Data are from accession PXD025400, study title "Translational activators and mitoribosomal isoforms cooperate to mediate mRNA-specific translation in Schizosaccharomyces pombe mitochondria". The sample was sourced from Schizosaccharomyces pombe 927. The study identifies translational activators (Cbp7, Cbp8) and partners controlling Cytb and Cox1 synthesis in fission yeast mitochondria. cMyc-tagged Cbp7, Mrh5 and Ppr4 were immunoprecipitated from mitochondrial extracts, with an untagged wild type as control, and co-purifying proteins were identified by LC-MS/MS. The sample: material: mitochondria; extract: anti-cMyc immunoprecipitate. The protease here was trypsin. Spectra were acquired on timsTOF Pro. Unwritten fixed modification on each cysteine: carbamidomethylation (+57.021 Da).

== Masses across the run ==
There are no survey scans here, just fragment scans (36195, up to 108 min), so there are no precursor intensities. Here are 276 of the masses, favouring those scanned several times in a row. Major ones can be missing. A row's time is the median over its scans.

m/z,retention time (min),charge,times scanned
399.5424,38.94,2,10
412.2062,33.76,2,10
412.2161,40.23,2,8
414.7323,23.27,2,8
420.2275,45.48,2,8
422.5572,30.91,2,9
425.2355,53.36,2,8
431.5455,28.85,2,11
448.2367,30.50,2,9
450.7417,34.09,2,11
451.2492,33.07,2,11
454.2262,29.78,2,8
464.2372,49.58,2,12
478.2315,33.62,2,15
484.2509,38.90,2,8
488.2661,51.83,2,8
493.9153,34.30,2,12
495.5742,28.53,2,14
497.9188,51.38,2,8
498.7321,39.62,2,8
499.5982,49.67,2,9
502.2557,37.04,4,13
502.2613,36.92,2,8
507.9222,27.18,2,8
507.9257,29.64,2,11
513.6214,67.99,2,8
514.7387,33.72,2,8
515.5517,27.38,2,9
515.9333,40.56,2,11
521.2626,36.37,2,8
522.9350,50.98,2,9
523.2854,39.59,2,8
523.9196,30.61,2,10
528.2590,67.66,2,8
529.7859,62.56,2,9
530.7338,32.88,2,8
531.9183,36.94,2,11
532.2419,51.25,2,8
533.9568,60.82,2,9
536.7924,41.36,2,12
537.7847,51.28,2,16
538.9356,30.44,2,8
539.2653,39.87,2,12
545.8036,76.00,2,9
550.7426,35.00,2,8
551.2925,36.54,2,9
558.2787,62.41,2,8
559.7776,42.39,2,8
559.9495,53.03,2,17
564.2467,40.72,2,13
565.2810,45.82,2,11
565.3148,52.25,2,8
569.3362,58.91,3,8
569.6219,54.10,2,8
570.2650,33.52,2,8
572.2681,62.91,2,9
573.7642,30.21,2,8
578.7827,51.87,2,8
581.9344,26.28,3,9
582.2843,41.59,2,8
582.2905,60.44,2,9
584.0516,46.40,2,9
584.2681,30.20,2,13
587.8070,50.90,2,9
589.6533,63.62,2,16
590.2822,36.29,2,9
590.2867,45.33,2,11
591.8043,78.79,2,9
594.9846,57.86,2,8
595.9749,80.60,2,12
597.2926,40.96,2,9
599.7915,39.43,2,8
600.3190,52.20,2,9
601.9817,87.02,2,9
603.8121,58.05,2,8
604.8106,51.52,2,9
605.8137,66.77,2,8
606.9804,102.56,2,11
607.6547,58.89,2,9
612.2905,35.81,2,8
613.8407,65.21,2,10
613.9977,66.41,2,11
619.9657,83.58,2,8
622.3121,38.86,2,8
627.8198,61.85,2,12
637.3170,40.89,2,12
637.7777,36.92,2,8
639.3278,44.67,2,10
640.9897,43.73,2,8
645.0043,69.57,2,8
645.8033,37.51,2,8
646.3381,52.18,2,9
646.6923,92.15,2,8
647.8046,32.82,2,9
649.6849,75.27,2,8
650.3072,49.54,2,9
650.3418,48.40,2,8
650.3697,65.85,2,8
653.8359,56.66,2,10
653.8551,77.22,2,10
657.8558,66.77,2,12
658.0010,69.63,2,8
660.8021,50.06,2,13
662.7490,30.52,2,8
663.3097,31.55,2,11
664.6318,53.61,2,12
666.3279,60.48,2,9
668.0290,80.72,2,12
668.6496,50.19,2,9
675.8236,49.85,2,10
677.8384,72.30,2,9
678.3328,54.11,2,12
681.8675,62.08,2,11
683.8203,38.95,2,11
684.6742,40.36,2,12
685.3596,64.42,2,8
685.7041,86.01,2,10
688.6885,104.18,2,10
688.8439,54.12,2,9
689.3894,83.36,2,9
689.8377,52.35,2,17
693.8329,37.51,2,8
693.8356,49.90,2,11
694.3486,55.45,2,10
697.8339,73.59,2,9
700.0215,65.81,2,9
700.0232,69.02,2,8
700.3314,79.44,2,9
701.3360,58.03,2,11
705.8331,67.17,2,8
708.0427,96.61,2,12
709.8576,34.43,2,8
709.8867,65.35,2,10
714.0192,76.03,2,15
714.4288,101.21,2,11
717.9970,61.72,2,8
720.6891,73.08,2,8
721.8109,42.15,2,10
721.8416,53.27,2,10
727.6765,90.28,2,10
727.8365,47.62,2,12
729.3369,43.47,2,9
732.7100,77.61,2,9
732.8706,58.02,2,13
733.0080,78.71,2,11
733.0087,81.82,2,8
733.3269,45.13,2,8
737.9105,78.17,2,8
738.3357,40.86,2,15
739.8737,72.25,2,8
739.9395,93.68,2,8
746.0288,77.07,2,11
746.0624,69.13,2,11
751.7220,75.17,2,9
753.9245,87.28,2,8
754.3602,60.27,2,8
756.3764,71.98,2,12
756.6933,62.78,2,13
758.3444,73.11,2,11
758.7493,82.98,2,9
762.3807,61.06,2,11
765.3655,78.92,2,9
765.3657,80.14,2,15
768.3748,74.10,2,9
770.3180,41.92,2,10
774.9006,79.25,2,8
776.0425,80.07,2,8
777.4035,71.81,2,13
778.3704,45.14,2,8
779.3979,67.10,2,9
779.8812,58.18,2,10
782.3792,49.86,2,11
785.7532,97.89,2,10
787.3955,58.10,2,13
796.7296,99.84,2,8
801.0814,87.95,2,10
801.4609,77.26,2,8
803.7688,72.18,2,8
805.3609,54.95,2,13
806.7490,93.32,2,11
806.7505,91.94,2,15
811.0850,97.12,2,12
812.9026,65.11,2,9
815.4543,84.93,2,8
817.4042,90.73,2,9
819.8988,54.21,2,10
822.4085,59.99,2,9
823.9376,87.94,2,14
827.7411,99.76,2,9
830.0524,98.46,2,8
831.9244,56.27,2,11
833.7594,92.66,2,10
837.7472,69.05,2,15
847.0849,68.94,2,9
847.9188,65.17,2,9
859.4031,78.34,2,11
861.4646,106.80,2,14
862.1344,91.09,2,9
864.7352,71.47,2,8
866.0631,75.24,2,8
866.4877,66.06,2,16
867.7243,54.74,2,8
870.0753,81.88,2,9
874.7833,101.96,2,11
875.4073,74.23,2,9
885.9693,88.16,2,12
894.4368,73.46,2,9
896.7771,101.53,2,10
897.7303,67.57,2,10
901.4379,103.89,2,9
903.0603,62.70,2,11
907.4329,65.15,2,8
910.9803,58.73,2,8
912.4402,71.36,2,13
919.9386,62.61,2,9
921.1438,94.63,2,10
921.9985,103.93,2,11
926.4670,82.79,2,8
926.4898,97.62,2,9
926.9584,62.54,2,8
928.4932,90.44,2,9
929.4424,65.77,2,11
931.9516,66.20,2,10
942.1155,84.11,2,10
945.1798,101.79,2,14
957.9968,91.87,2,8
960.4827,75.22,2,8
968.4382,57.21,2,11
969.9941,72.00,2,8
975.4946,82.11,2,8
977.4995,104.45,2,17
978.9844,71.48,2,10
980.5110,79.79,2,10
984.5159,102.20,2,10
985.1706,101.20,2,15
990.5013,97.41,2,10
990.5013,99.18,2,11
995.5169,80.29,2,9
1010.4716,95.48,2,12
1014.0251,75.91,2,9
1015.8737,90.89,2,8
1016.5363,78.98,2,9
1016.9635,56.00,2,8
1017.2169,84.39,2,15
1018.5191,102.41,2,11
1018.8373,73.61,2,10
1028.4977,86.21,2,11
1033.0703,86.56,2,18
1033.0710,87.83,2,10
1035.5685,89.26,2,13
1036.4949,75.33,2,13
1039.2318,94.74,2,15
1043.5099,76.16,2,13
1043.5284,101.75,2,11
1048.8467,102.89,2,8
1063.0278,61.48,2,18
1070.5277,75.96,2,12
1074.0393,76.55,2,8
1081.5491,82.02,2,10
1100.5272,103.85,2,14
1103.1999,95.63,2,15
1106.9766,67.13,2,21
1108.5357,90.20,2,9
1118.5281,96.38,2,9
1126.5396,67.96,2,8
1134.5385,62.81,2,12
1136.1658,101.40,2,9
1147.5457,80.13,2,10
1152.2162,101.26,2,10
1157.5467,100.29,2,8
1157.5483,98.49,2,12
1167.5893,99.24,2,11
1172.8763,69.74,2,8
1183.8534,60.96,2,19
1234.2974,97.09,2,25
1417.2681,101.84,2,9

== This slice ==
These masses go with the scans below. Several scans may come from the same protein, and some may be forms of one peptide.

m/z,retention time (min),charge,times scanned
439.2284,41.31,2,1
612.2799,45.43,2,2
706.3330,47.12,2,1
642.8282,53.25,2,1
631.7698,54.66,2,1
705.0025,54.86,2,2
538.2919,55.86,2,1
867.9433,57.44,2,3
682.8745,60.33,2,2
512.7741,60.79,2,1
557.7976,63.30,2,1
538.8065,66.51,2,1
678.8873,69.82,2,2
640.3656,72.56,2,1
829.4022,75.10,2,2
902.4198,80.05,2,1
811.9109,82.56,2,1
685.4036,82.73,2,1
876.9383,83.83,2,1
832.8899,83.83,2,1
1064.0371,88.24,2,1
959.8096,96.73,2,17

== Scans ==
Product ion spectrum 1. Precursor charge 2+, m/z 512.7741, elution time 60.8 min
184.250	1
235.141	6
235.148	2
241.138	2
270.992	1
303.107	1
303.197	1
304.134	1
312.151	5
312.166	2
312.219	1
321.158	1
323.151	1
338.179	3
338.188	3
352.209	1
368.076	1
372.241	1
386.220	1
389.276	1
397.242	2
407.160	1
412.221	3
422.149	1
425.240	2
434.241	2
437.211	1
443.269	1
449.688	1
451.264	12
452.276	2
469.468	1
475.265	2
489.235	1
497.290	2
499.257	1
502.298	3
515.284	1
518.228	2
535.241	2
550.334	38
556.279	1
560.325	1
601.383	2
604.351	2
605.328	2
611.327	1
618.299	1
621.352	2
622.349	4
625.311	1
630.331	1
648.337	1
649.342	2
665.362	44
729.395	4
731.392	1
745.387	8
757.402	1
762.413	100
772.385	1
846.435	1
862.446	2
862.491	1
Best candidate: YVPDVLYR
P(correct): 99%
Fragment assignments: 338.179 is y2+; 451.264 is y3+; 550.334 is y4+; 665.362 is y5+; 762.413 is y6+; 321.158 is y2-NH3+; 434.241 is y3-NH3+; 648.337 is y5-NH3+; 745.387 is y6-NH3+; 556.279 is b5-H2O+; 235.141 is a2+; 425.240 is int(PDVL)

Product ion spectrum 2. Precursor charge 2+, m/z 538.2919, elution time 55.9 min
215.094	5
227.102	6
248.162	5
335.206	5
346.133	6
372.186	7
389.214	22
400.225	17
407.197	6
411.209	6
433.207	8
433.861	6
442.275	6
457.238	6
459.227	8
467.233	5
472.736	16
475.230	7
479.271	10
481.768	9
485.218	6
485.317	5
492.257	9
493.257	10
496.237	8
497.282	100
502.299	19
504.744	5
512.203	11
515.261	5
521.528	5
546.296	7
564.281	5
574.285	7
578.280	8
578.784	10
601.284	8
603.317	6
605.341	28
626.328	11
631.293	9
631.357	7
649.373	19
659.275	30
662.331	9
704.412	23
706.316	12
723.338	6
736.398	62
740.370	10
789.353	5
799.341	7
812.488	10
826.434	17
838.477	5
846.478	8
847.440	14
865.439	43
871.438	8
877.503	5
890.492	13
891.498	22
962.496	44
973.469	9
Best candidate: LPESFIGQGK
P(correct): 99%
Fragment assignments: 389.214 is y4+; 502.299 is y5+; 649.373 is y6+; 736.398 is y7+; 865.439 is y8+; 962.496 is y9+; 574.285 is b5+; 372.186 is y4-NH3+; 847.440 is y8-H2O+; 546.296 is a5+

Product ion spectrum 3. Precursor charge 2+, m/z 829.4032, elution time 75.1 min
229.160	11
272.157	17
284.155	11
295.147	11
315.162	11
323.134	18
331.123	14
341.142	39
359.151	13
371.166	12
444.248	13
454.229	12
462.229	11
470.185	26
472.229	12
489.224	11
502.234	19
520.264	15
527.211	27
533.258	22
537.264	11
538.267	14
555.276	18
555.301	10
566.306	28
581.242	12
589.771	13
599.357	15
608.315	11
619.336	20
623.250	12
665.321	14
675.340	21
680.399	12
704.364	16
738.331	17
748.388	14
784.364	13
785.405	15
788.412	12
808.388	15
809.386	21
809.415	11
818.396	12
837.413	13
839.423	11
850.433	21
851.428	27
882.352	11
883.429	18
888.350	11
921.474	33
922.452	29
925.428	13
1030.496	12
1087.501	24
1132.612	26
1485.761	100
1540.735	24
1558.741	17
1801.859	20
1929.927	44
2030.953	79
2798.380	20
Best candidate: GDPEAGPIAFGIADAEK
P(correct): 90%
Fragment assignments: 533.258 is y5+; 850.433 is y8+; 921.474 is y9+; 566.306 is y11++; 1485.761 is y15+; 470.185 is b5+; 527.211 is b6+; 808.388 is b9+; 599.357 is int(PIAFGI)

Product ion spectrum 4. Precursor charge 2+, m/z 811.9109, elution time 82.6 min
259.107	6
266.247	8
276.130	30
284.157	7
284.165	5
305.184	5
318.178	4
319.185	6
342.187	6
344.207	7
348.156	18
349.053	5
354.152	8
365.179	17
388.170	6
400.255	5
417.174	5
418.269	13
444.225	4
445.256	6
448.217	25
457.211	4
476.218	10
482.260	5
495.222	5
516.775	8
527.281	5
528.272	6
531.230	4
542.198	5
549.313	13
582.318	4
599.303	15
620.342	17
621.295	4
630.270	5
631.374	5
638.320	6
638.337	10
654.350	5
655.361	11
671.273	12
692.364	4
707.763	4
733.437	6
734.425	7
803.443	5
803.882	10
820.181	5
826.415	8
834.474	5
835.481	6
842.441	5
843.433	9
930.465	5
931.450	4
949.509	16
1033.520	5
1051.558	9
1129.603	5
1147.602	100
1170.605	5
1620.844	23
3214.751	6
Best candidate: AEFQPTDTLAMLSAK
P(correct): 99%
Fragment assignments: 305.184 is y3+; 418.269 is y4+; 549.313 is y5+; 620.342 is y6+; 733.437 is y7+; 834.474 is y8+; 949.509 is y9+; 1147.602 is y11+; 638.337 is y12++; 348.156 is b3+; 476.218 is b4+; 400.255 is y4-H2O+; 1033.520 is y10-NH3+; 516.775 is y10-H2O++; 1129.603 is y11-H2O+; 528.272 is int(PTDTL); 599.303 is int(PTDTLA)

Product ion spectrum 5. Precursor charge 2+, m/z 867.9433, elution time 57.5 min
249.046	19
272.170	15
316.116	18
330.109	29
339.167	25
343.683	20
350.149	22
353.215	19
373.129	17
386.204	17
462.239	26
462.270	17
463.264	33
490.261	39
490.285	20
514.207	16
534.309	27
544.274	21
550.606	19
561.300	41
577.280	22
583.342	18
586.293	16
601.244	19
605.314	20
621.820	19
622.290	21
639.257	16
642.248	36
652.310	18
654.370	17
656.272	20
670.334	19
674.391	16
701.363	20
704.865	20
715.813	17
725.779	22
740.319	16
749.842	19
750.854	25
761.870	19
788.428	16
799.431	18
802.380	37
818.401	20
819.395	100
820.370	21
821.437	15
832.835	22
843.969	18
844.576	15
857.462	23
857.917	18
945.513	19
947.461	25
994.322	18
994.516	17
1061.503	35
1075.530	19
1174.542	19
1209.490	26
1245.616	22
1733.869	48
Best candidate: VLNYAINQSSNQDLR
P(correct): 99%
Fragment assignments: 819.395 is y7+; 947.461 is y8+; 1061.503 is y9+; 1245.616 is y11+; 761.870 is y13++; 818.401 is y14++; 490.261 is b4+; 561.300 is b5+; 674.391 is b6+; 788.428 is b7+; 386.204 is y3-NH3+; 802.380 is y7-NH3+; 544.274 is b5-NH3+; 462.270 is a4+

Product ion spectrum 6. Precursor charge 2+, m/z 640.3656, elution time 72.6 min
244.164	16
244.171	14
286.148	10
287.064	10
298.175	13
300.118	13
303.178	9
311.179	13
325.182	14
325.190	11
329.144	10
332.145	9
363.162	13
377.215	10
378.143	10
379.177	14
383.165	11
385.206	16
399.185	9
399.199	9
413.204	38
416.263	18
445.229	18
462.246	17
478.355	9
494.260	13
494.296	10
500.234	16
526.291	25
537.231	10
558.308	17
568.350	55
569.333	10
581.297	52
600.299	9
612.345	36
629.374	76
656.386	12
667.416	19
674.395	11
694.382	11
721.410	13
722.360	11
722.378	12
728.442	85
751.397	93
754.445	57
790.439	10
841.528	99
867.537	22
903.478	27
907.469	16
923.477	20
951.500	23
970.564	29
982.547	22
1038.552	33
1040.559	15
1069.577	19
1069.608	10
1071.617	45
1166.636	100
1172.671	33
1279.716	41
Best candidate: LPSDLSVPNLPK
P(correct): 99%
Fragment assignments: 244.164 is y2+; 568.350 is y5+; 667.416 is y6+; 754.445 is y7+; 867.537 is y8+; 982.547 is y9+; 1069.577 is y10+; 1166.636 is y11+; 298.175 is b3+; 413.204 is b4+; 526.291 is b5+; 923.477 is b9+; 694.382 is b7-H2O+; 385.206 is a4+; 1279.716 is parent+; 300.118 is int(PSD); 500.234 is int(PSDLS)

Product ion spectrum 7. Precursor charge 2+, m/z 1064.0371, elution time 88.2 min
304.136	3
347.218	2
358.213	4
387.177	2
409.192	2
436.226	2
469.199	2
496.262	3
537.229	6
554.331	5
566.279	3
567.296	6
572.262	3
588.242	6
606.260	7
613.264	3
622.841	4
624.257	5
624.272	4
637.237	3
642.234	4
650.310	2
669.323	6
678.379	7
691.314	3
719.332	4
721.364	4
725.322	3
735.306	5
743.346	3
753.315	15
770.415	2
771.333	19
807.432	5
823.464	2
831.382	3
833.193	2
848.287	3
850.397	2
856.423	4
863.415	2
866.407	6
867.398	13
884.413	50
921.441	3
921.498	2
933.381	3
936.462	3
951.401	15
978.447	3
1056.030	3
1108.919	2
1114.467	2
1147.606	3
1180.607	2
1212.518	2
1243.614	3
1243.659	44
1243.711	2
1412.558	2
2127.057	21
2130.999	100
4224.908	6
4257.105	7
Best candidate: YASSQSFIPPLEEPSFTVK
P(correct): 90%
Fragment assignments: 678.379 is y6+; 807.432 is y7+; 936.462 is y8+; 1243.659 is y11+; 537.229 is b5+; 624.257 is b6+; 771.333 is b7+; 884.413 is b8+; 606.260 is b6-H2O+; 753.315 is b7-H2O+; 866.407 is b8-H2O+; 867.398 is b8-NH3+; 856.423 is a8+; 2127.057 is parent+; 358.213 is int(FIP); 566.279 is int(PPLEE)

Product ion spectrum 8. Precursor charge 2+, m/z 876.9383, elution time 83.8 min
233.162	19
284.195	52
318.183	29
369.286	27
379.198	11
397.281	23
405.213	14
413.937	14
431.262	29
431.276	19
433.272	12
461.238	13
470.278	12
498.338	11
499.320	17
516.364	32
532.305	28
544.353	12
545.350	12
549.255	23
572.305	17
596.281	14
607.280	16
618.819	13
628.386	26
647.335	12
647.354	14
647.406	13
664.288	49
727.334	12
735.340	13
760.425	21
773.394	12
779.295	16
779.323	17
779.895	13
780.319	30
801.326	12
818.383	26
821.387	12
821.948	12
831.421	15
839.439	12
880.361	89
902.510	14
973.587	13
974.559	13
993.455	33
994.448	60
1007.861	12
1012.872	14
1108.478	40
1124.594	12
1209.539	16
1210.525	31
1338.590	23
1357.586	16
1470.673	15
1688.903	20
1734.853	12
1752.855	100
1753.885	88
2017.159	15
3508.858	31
Best candidate: IGIIFTDLTDDGSNSGK
P(correct): 99%
Fragment assignments: 405.213 is y4+; 549.255 is y6+; 664.288 is y7+; 779.323 is y8+; 880.361 is y9+; 993.455 is y10+; 1108.478 is y11+; 1209.539 is y12+; 735.340 is y14++; 284.195 is b3+; 397.281 is b4+; 544.353 is b5+; 760.425 is b7+; 974.559 is b9+; 1338.590 is y13-H2O+; 369.286 is a4+

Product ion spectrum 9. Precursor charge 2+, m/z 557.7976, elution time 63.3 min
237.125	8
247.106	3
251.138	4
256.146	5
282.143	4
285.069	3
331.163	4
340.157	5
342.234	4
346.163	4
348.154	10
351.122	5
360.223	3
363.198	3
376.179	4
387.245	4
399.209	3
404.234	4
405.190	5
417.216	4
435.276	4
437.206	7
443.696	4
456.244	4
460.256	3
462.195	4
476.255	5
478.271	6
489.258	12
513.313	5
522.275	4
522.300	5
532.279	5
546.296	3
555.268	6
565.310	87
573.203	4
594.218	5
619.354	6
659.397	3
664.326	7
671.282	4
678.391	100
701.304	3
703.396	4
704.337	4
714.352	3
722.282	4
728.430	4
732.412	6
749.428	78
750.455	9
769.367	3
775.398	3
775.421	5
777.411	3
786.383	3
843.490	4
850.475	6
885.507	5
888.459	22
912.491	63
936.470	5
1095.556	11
Best candidate: TTYAISGFVR
P(correct): 99%
Fragment assignments: 478.271 is y4+; 565.310 is y5+; 678.391 is y6+; 749.428 is y7+; 912.491 is y8+; 437.206 is b4+; 404.234 is y3-NH3+; 732.412 is y7-NH3+; 348.154 is b3-H2O+; 532.279 is b5-H2O+

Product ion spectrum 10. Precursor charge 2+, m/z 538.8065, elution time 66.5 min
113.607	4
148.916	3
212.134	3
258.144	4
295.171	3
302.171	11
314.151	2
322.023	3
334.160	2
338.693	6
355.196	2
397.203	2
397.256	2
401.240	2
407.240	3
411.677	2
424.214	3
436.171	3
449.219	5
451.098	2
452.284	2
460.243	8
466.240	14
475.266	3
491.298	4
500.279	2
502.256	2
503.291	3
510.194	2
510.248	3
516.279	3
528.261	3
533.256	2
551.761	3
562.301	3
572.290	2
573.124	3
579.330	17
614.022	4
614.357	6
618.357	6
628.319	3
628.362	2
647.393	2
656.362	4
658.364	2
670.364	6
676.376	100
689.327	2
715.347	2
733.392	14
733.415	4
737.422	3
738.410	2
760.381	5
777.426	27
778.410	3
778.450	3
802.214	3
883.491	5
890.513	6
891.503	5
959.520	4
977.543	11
Best candidate: VSITPIGSFR
P(correct): 99%
Fragment assignments: 466.240 is y4+; 579.330 is y5+; 676.376 is y6+; 338.693 is y6++; 777.426 is y7+; 890.513 is y8+; 977.543 is y9+; 401.240 is b4+; 449.219 is y4-NH3+; 562.301 is y5-NH3+; 658.364 is y6-H2O+; 737.422 is b8-H2O+; 258.144 is int(IGS); 302.171 is int(SIT); 355.196 is int(PIGS)

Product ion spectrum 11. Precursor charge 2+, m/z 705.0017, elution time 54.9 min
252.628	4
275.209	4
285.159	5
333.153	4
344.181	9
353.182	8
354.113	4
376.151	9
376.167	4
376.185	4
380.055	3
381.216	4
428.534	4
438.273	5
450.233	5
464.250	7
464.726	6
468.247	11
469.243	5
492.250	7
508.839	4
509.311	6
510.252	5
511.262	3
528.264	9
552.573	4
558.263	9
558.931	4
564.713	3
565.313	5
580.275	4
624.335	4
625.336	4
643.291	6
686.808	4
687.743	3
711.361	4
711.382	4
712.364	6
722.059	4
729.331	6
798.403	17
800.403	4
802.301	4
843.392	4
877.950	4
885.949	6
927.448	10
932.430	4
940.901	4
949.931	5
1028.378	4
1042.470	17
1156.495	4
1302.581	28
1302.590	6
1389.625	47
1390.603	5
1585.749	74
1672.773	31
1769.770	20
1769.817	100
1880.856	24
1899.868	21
Best candidate: no reliable match

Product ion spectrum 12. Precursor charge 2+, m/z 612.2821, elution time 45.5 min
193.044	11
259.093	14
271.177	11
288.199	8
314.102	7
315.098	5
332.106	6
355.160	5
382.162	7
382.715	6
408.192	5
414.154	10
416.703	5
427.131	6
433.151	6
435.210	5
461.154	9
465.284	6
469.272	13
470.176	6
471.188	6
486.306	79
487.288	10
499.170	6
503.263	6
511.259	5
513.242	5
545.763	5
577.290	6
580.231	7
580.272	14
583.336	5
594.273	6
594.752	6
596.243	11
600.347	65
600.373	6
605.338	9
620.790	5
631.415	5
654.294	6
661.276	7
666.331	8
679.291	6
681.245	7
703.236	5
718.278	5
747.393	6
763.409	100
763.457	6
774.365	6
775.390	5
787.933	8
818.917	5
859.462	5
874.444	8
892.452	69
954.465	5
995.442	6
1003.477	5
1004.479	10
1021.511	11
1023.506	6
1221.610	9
Best candidate: DSEEYNPTLR
P(correct): 99%
Fragment assignments: 288.199 is y2+; 486.306 is y4+; 600.347 is y5+; 763.409 is y6+; 892.452 is y7+; 1021.511 is y8+; 511.259 is y8++; 332.106 is b3+; 461.154 is b4+; 271.177 is y2-NH3+; 469.272 is y4-NH3+; 874.444 is y7-H2O+; 1003.477 is y8-H2O+; 1004.479 is y8-NH3+; 545.763 is y9-H2O++; 314.102 is b3-H2O+; 259.093 is int(EE)

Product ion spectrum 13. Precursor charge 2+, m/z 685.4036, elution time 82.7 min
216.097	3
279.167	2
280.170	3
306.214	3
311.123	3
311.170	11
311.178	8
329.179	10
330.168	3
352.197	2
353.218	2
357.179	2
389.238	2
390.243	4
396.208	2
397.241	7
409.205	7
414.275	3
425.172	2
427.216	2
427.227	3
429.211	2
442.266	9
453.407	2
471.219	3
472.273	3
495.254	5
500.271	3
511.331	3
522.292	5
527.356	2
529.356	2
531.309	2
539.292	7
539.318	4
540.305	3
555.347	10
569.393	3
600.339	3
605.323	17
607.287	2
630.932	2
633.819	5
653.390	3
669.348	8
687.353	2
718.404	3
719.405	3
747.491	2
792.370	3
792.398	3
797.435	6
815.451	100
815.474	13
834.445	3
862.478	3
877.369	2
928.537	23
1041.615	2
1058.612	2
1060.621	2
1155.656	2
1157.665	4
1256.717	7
Best candidate: ITNLLPISELEK
P(correct): 99%
Fragment assignments: 389.238 is y3+; 605.323 is y5+; 718.404 is y6+; 815.451 is y7+; 928.537 is y8+; 1041.615 is y9+; 1155.656 is y10+; 1256.717 is y11+; 329.179 is b3+; 442.266 is b4+; 555.347 is b5+; 500.271 is y4-H2O+; 797.435 is y7-H2O+; 311.170 is b3-H2O+; 527.356 is a5+; 216.097 is int(TN); 330.168 is int(ISE); 427.216 is int(PISE); 540.305 is int(PISEL); 669.348 is int(PISELE)

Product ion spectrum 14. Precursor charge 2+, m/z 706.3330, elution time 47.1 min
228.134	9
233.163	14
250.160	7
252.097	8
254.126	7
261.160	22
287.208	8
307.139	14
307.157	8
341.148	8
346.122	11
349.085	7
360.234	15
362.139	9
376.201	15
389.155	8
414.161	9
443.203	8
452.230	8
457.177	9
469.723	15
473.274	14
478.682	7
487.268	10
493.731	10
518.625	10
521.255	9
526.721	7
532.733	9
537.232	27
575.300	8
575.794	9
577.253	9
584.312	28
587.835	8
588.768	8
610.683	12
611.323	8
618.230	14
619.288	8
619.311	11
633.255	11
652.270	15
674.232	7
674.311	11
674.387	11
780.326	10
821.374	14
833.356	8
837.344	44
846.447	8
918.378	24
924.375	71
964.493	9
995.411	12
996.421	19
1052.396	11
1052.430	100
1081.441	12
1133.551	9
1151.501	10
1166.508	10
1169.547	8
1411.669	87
Best candidate: LFVGASGGADTECK
P(correct): 99%
Fragment assignments: 307.139 is y2+; 537.232 is y4+; 652.270 is y5+; 780.326 is y7+; 837.344 is y8+; 924.375 is y9+; 995.411 is y10+; 1052.430 is y11+; 526.721 is y11++; 1151.501 is y12+; 261.160 is b2+; 360.234 is b3+; 233.163 is a2+; 228.134 is int(VGA)

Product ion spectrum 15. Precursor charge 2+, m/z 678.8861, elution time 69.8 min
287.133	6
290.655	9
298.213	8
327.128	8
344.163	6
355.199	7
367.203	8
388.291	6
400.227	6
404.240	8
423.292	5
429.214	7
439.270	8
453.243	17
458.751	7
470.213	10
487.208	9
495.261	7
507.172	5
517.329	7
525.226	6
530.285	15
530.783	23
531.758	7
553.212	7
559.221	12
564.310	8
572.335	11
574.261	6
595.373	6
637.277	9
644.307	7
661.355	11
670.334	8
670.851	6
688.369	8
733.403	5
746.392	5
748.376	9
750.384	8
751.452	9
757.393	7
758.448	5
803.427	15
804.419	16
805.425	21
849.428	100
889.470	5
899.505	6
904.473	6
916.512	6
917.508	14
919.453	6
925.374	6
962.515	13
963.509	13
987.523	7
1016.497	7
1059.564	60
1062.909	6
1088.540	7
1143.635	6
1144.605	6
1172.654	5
Best candidate: LAIPITSQQMVR
P(correct): 99%
Fragment assignments: 661.355 is y5+; 748.376 is y6+; 849.428 is y7+; 962.515 is y8+; 1059.564 is y9+; 530.285 is y9++; 1172.654 is y10+; 298.213 is b3+

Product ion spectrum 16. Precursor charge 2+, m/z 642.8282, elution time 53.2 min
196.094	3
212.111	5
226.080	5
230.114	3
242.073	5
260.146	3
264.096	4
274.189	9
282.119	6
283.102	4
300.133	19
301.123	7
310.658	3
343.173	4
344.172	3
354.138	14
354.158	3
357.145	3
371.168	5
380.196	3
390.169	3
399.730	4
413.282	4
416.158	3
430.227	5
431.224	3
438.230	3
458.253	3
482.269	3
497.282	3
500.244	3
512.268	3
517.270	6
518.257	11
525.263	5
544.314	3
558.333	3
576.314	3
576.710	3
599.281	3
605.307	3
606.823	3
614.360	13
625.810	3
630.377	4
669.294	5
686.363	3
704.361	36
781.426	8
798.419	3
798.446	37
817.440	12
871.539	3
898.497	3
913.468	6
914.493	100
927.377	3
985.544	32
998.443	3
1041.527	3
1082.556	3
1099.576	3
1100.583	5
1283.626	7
Best candidate: GQNAPISVEDVR
P(correct): 99%
Fragment assignments: 274.189 is y2+; 518.257 is y4+; 704.361 is y6+; 817.440 is y7+; 914.493 is y8+; 985.544 is y9+; 1099.576 is y10+; 300.133 is b3+; 371.168 is b4+; 500.244 is y4-H2O+; 344.172 is y6-NH3++; 1082.556 is y10-NH3+; 605.307 is y11-H2O++; 282.119 is b3-H2O+; 283.102 is b3-NH3+; 354.138 is b4-NH3+; 343.173 is a4+

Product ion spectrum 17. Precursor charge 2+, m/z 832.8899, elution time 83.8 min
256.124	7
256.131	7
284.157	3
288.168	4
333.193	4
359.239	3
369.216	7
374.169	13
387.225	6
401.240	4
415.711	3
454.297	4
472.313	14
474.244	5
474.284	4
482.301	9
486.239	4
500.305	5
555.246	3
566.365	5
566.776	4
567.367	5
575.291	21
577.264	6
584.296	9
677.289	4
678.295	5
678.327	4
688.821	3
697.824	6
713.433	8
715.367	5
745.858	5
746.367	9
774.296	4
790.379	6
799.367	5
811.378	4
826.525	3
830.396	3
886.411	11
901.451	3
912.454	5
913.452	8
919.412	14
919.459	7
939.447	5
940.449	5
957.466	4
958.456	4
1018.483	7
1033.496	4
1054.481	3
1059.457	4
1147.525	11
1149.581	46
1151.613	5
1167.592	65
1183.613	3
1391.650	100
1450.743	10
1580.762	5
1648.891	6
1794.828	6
Best candidate: SSVPFEVELNDDWK
P(correct): 99%
Fragment assignments: 333.193 is y2+; 677.289 is y5+; 790.379 is y6+; 919.412 is y7+; 1018.483 is y8+; 1147.525 is y9+; 1391.650 is y11+; 745.858 is y12++; 746.367 is b7+; 256.131 is b3-H2O+; 374.169 is int(PFE); 715.367 is int(PFEVEL)

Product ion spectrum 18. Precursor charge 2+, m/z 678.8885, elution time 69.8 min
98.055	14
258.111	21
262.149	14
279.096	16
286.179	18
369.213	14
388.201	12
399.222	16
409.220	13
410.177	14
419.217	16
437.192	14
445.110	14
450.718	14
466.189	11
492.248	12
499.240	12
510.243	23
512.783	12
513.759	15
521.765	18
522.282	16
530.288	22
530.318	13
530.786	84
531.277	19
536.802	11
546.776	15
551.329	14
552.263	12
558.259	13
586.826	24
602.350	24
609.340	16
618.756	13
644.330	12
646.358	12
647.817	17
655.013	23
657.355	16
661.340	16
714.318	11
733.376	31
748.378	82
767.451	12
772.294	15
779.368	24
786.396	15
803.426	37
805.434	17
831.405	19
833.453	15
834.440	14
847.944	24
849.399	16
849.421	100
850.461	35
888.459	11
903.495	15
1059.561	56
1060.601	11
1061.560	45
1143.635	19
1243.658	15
The same precursor as scan 15 and at about the same time. Recurring here: that scan's y5+, y6+, y7+, y9+ and y9++.
Best candidate: LAIPITSQQMVR
P(correct): 90%
Fragment assignments: 661.340 is y5+; 748.378 is y6+; 849.421 is y7+; 1059.561 is y9+; 530.288 is y9++; 586.826 is y10++; 388.201 is y3-NH3+; 644.330 is y5-NH3+; 831.405 is y7-H2O+; 521.765 is y9-NH3++; 399.222 is int(PITS)

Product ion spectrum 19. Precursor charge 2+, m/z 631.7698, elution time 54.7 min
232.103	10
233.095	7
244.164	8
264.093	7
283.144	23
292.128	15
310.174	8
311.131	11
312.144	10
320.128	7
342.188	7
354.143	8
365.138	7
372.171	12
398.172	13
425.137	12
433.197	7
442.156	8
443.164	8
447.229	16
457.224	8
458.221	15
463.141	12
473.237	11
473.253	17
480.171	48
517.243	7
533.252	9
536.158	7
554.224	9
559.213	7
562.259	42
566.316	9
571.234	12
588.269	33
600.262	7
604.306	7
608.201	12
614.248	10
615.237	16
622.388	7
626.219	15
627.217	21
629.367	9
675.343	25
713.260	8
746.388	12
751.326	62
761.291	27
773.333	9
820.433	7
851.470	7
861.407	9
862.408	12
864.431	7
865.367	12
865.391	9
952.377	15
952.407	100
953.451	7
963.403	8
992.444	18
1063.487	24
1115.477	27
Best candidate: FYSNYDYYK
P(correct): 99%
Fragment assignments: 310.174 is y2+; 473.237 is y3+; 588.269 is y4+; 751.326 is y5+; 865.367 is y6+; 433.197 is y6++; 952.407 is y7+; 1115.477 is y8+; 398.172 is b3+; 571.234 is y4-NH3+; 283.144 is a2+; 480.171 is int(SNYD)

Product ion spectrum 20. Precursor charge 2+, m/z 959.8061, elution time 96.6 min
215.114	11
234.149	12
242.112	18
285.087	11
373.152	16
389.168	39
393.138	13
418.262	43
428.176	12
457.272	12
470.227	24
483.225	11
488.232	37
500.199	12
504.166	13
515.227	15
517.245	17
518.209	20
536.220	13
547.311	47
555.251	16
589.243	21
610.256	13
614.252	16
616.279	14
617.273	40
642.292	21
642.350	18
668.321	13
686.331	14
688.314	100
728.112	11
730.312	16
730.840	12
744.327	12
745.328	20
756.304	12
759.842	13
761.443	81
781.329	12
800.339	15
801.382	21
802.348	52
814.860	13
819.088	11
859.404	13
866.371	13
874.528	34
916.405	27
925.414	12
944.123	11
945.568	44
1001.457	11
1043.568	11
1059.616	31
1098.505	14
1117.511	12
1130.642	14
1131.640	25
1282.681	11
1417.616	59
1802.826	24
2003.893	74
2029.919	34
Best candidate: none found

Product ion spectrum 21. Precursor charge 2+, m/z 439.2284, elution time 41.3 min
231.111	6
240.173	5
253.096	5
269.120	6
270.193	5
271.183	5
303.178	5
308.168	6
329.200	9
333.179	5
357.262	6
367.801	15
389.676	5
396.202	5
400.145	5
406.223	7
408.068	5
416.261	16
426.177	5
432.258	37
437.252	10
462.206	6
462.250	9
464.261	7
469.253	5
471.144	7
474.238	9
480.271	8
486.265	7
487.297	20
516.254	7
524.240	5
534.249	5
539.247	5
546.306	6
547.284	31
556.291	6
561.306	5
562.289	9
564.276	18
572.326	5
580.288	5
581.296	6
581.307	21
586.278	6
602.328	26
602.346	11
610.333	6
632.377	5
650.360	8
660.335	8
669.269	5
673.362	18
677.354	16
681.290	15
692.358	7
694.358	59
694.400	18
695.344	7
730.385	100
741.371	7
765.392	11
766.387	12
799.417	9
Best candidate: FGADAIQR
P(correct): 99%
Fragment assignments: 303.178 is y2+; 416.261 is y3+; 487.297 is y4+; 602.328 is y5+; 673.362 is y6+; 730.385 is y7+; 462.206 is b5+

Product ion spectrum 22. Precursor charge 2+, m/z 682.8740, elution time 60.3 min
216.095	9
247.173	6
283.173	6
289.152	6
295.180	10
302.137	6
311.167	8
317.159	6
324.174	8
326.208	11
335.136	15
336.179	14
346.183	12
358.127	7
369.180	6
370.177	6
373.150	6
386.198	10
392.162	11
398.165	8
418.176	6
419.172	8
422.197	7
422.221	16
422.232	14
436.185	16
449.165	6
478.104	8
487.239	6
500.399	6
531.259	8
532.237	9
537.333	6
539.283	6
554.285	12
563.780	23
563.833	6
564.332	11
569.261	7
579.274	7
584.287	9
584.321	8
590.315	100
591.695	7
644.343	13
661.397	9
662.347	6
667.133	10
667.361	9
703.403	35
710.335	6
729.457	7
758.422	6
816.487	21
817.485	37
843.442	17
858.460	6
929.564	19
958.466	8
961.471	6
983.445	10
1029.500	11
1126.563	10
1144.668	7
Best candidate: YGNTILLPASTSK
P(correct): 99%
Fragment assignments: 422.221 is y4+; 590.315 is y6+; 703.403 is y7+; 816.487 is y8+; 929.564 is y9+; 1144.668 is y11+; 335.136 is b3+; 436.185 is b4+; 662.347 is b6+; 563.833 is y11-H2O++; 418.176 is b4-H2O+; 531.259 is b5-H2O+; 532.237 is b5-NH3+; 644.343 is b6-H2O+; 758.422 is b7-NH3+

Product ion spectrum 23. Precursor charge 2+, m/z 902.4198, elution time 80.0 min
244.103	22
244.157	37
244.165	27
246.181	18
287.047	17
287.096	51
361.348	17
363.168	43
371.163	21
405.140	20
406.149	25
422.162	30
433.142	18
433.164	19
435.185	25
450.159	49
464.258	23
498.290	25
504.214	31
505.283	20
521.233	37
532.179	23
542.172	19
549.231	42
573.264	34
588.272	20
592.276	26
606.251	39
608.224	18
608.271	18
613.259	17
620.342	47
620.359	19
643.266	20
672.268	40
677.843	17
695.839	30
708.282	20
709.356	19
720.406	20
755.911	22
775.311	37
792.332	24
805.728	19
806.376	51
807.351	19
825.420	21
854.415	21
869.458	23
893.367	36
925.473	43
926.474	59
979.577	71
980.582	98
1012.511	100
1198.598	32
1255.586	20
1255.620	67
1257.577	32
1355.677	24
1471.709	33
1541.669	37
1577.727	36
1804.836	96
Best candidate: NGDYVGWSGFTGVGYPK
P(correct): 99%
Fragment assignments: 244.165 is y2+; 464.258 is y4+; 620.342 is y6+; 925.473 is y9+; 1012.511 is y10+; 1198.598 is y11+; 1255.620 is y12+; 677.843 is y13++; 287.096 is b3+; 450.159 is b4+; 549.231 is b5+; 606.251 is b6+; 792.332 is b7+; 433.142 is b4-NH3+; 775.311 is b7-NH3+; 521.233 is a5+; 363.168 is int(GFTG); 435.185 is int(GDYV)

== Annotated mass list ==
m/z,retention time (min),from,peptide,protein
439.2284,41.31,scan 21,FGADAIQR,apl2
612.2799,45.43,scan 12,DSEEYNPTLR,apl2
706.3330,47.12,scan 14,LFVGASGGADTECK,ach1
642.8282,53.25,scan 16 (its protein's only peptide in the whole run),GQNAPISVEDVR,taf9 (rests on one peptide)
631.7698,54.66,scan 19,FYSNYDYYK,ach1
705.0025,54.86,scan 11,not assigned,-
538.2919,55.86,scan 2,LPESFIGQGK,apl2
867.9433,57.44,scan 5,VLNYAINQSSNQDLR,apl2
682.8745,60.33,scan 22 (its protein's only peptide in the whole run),YGNTILLPASTSK,SPAC4G9.14 (rests on one peptide)
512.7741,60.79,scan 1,YVPDVLYR,npl4
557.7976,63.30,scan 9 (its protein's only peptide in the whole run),TTYAISGFVR,rps21 (rests on one peptide)
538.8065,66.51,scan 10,VSITPIGSFR,mot1
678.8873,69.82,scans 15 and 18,LAIPITSQQMVR,upf1
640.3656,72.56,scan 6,LPSDLSVPNLPK,upf1
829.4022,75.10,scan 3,GDPEAGPIAFGIADAEK,mot1
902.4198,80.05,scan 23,NGDYVGWSGFTGVGYPK,ach1
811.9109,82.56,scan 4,AEFQPTDTLAMLSAK,npl4
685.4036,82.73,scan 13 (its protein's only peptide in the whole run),ITNLLPISELEK,SPBC14F5.10c (rests on one peptide)
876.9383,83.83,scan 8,IGIIFTDLTDDGSNSGK,npl4
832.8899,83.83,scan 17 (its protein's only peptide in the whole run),SSVPFEVELNDDWK,sad1 (rests on one peptide)
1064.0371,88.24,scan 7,YASSQSFIPPLEEPSFTVK,npl4
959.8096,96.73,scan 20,not assigned,-

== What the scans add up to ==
- Scans 1, 4, 7 and 8: 4 peptides of Nuclear protein localization protein 4 (npl4, Q9P780). These scans cover residues 14-28, 188-206, 324-340 and 435-442 of its 572 residues.
- Scans 2, 5, 12 and 21: 4 peptides of AP-1 complex subunit beta-1 (apl2, O43079). These scans cover residues 98-107, 509-523 and 580-597 of its 683 residues.
- Scans 3 and 10: 2 peptides of TATA-binding protein-associated factor mot1 (mot1, O43065). These scans cover residues 707-716 and 912-928 of its 1953 residues.
- Scans 6, 15 and 18: 2 peptides of ATP-dependent helicase upf1 (upf1, Q09820). These scans cover residues 174-185 and 381-392 of its 925 residues.
- Scans 14, 19 and 23: 3 peptides of Acetyl-CoA hydrolase (ach1, Q9UUJ9). These scans cover residues 31-47, 70-83 and 334-342 of its 521 residues.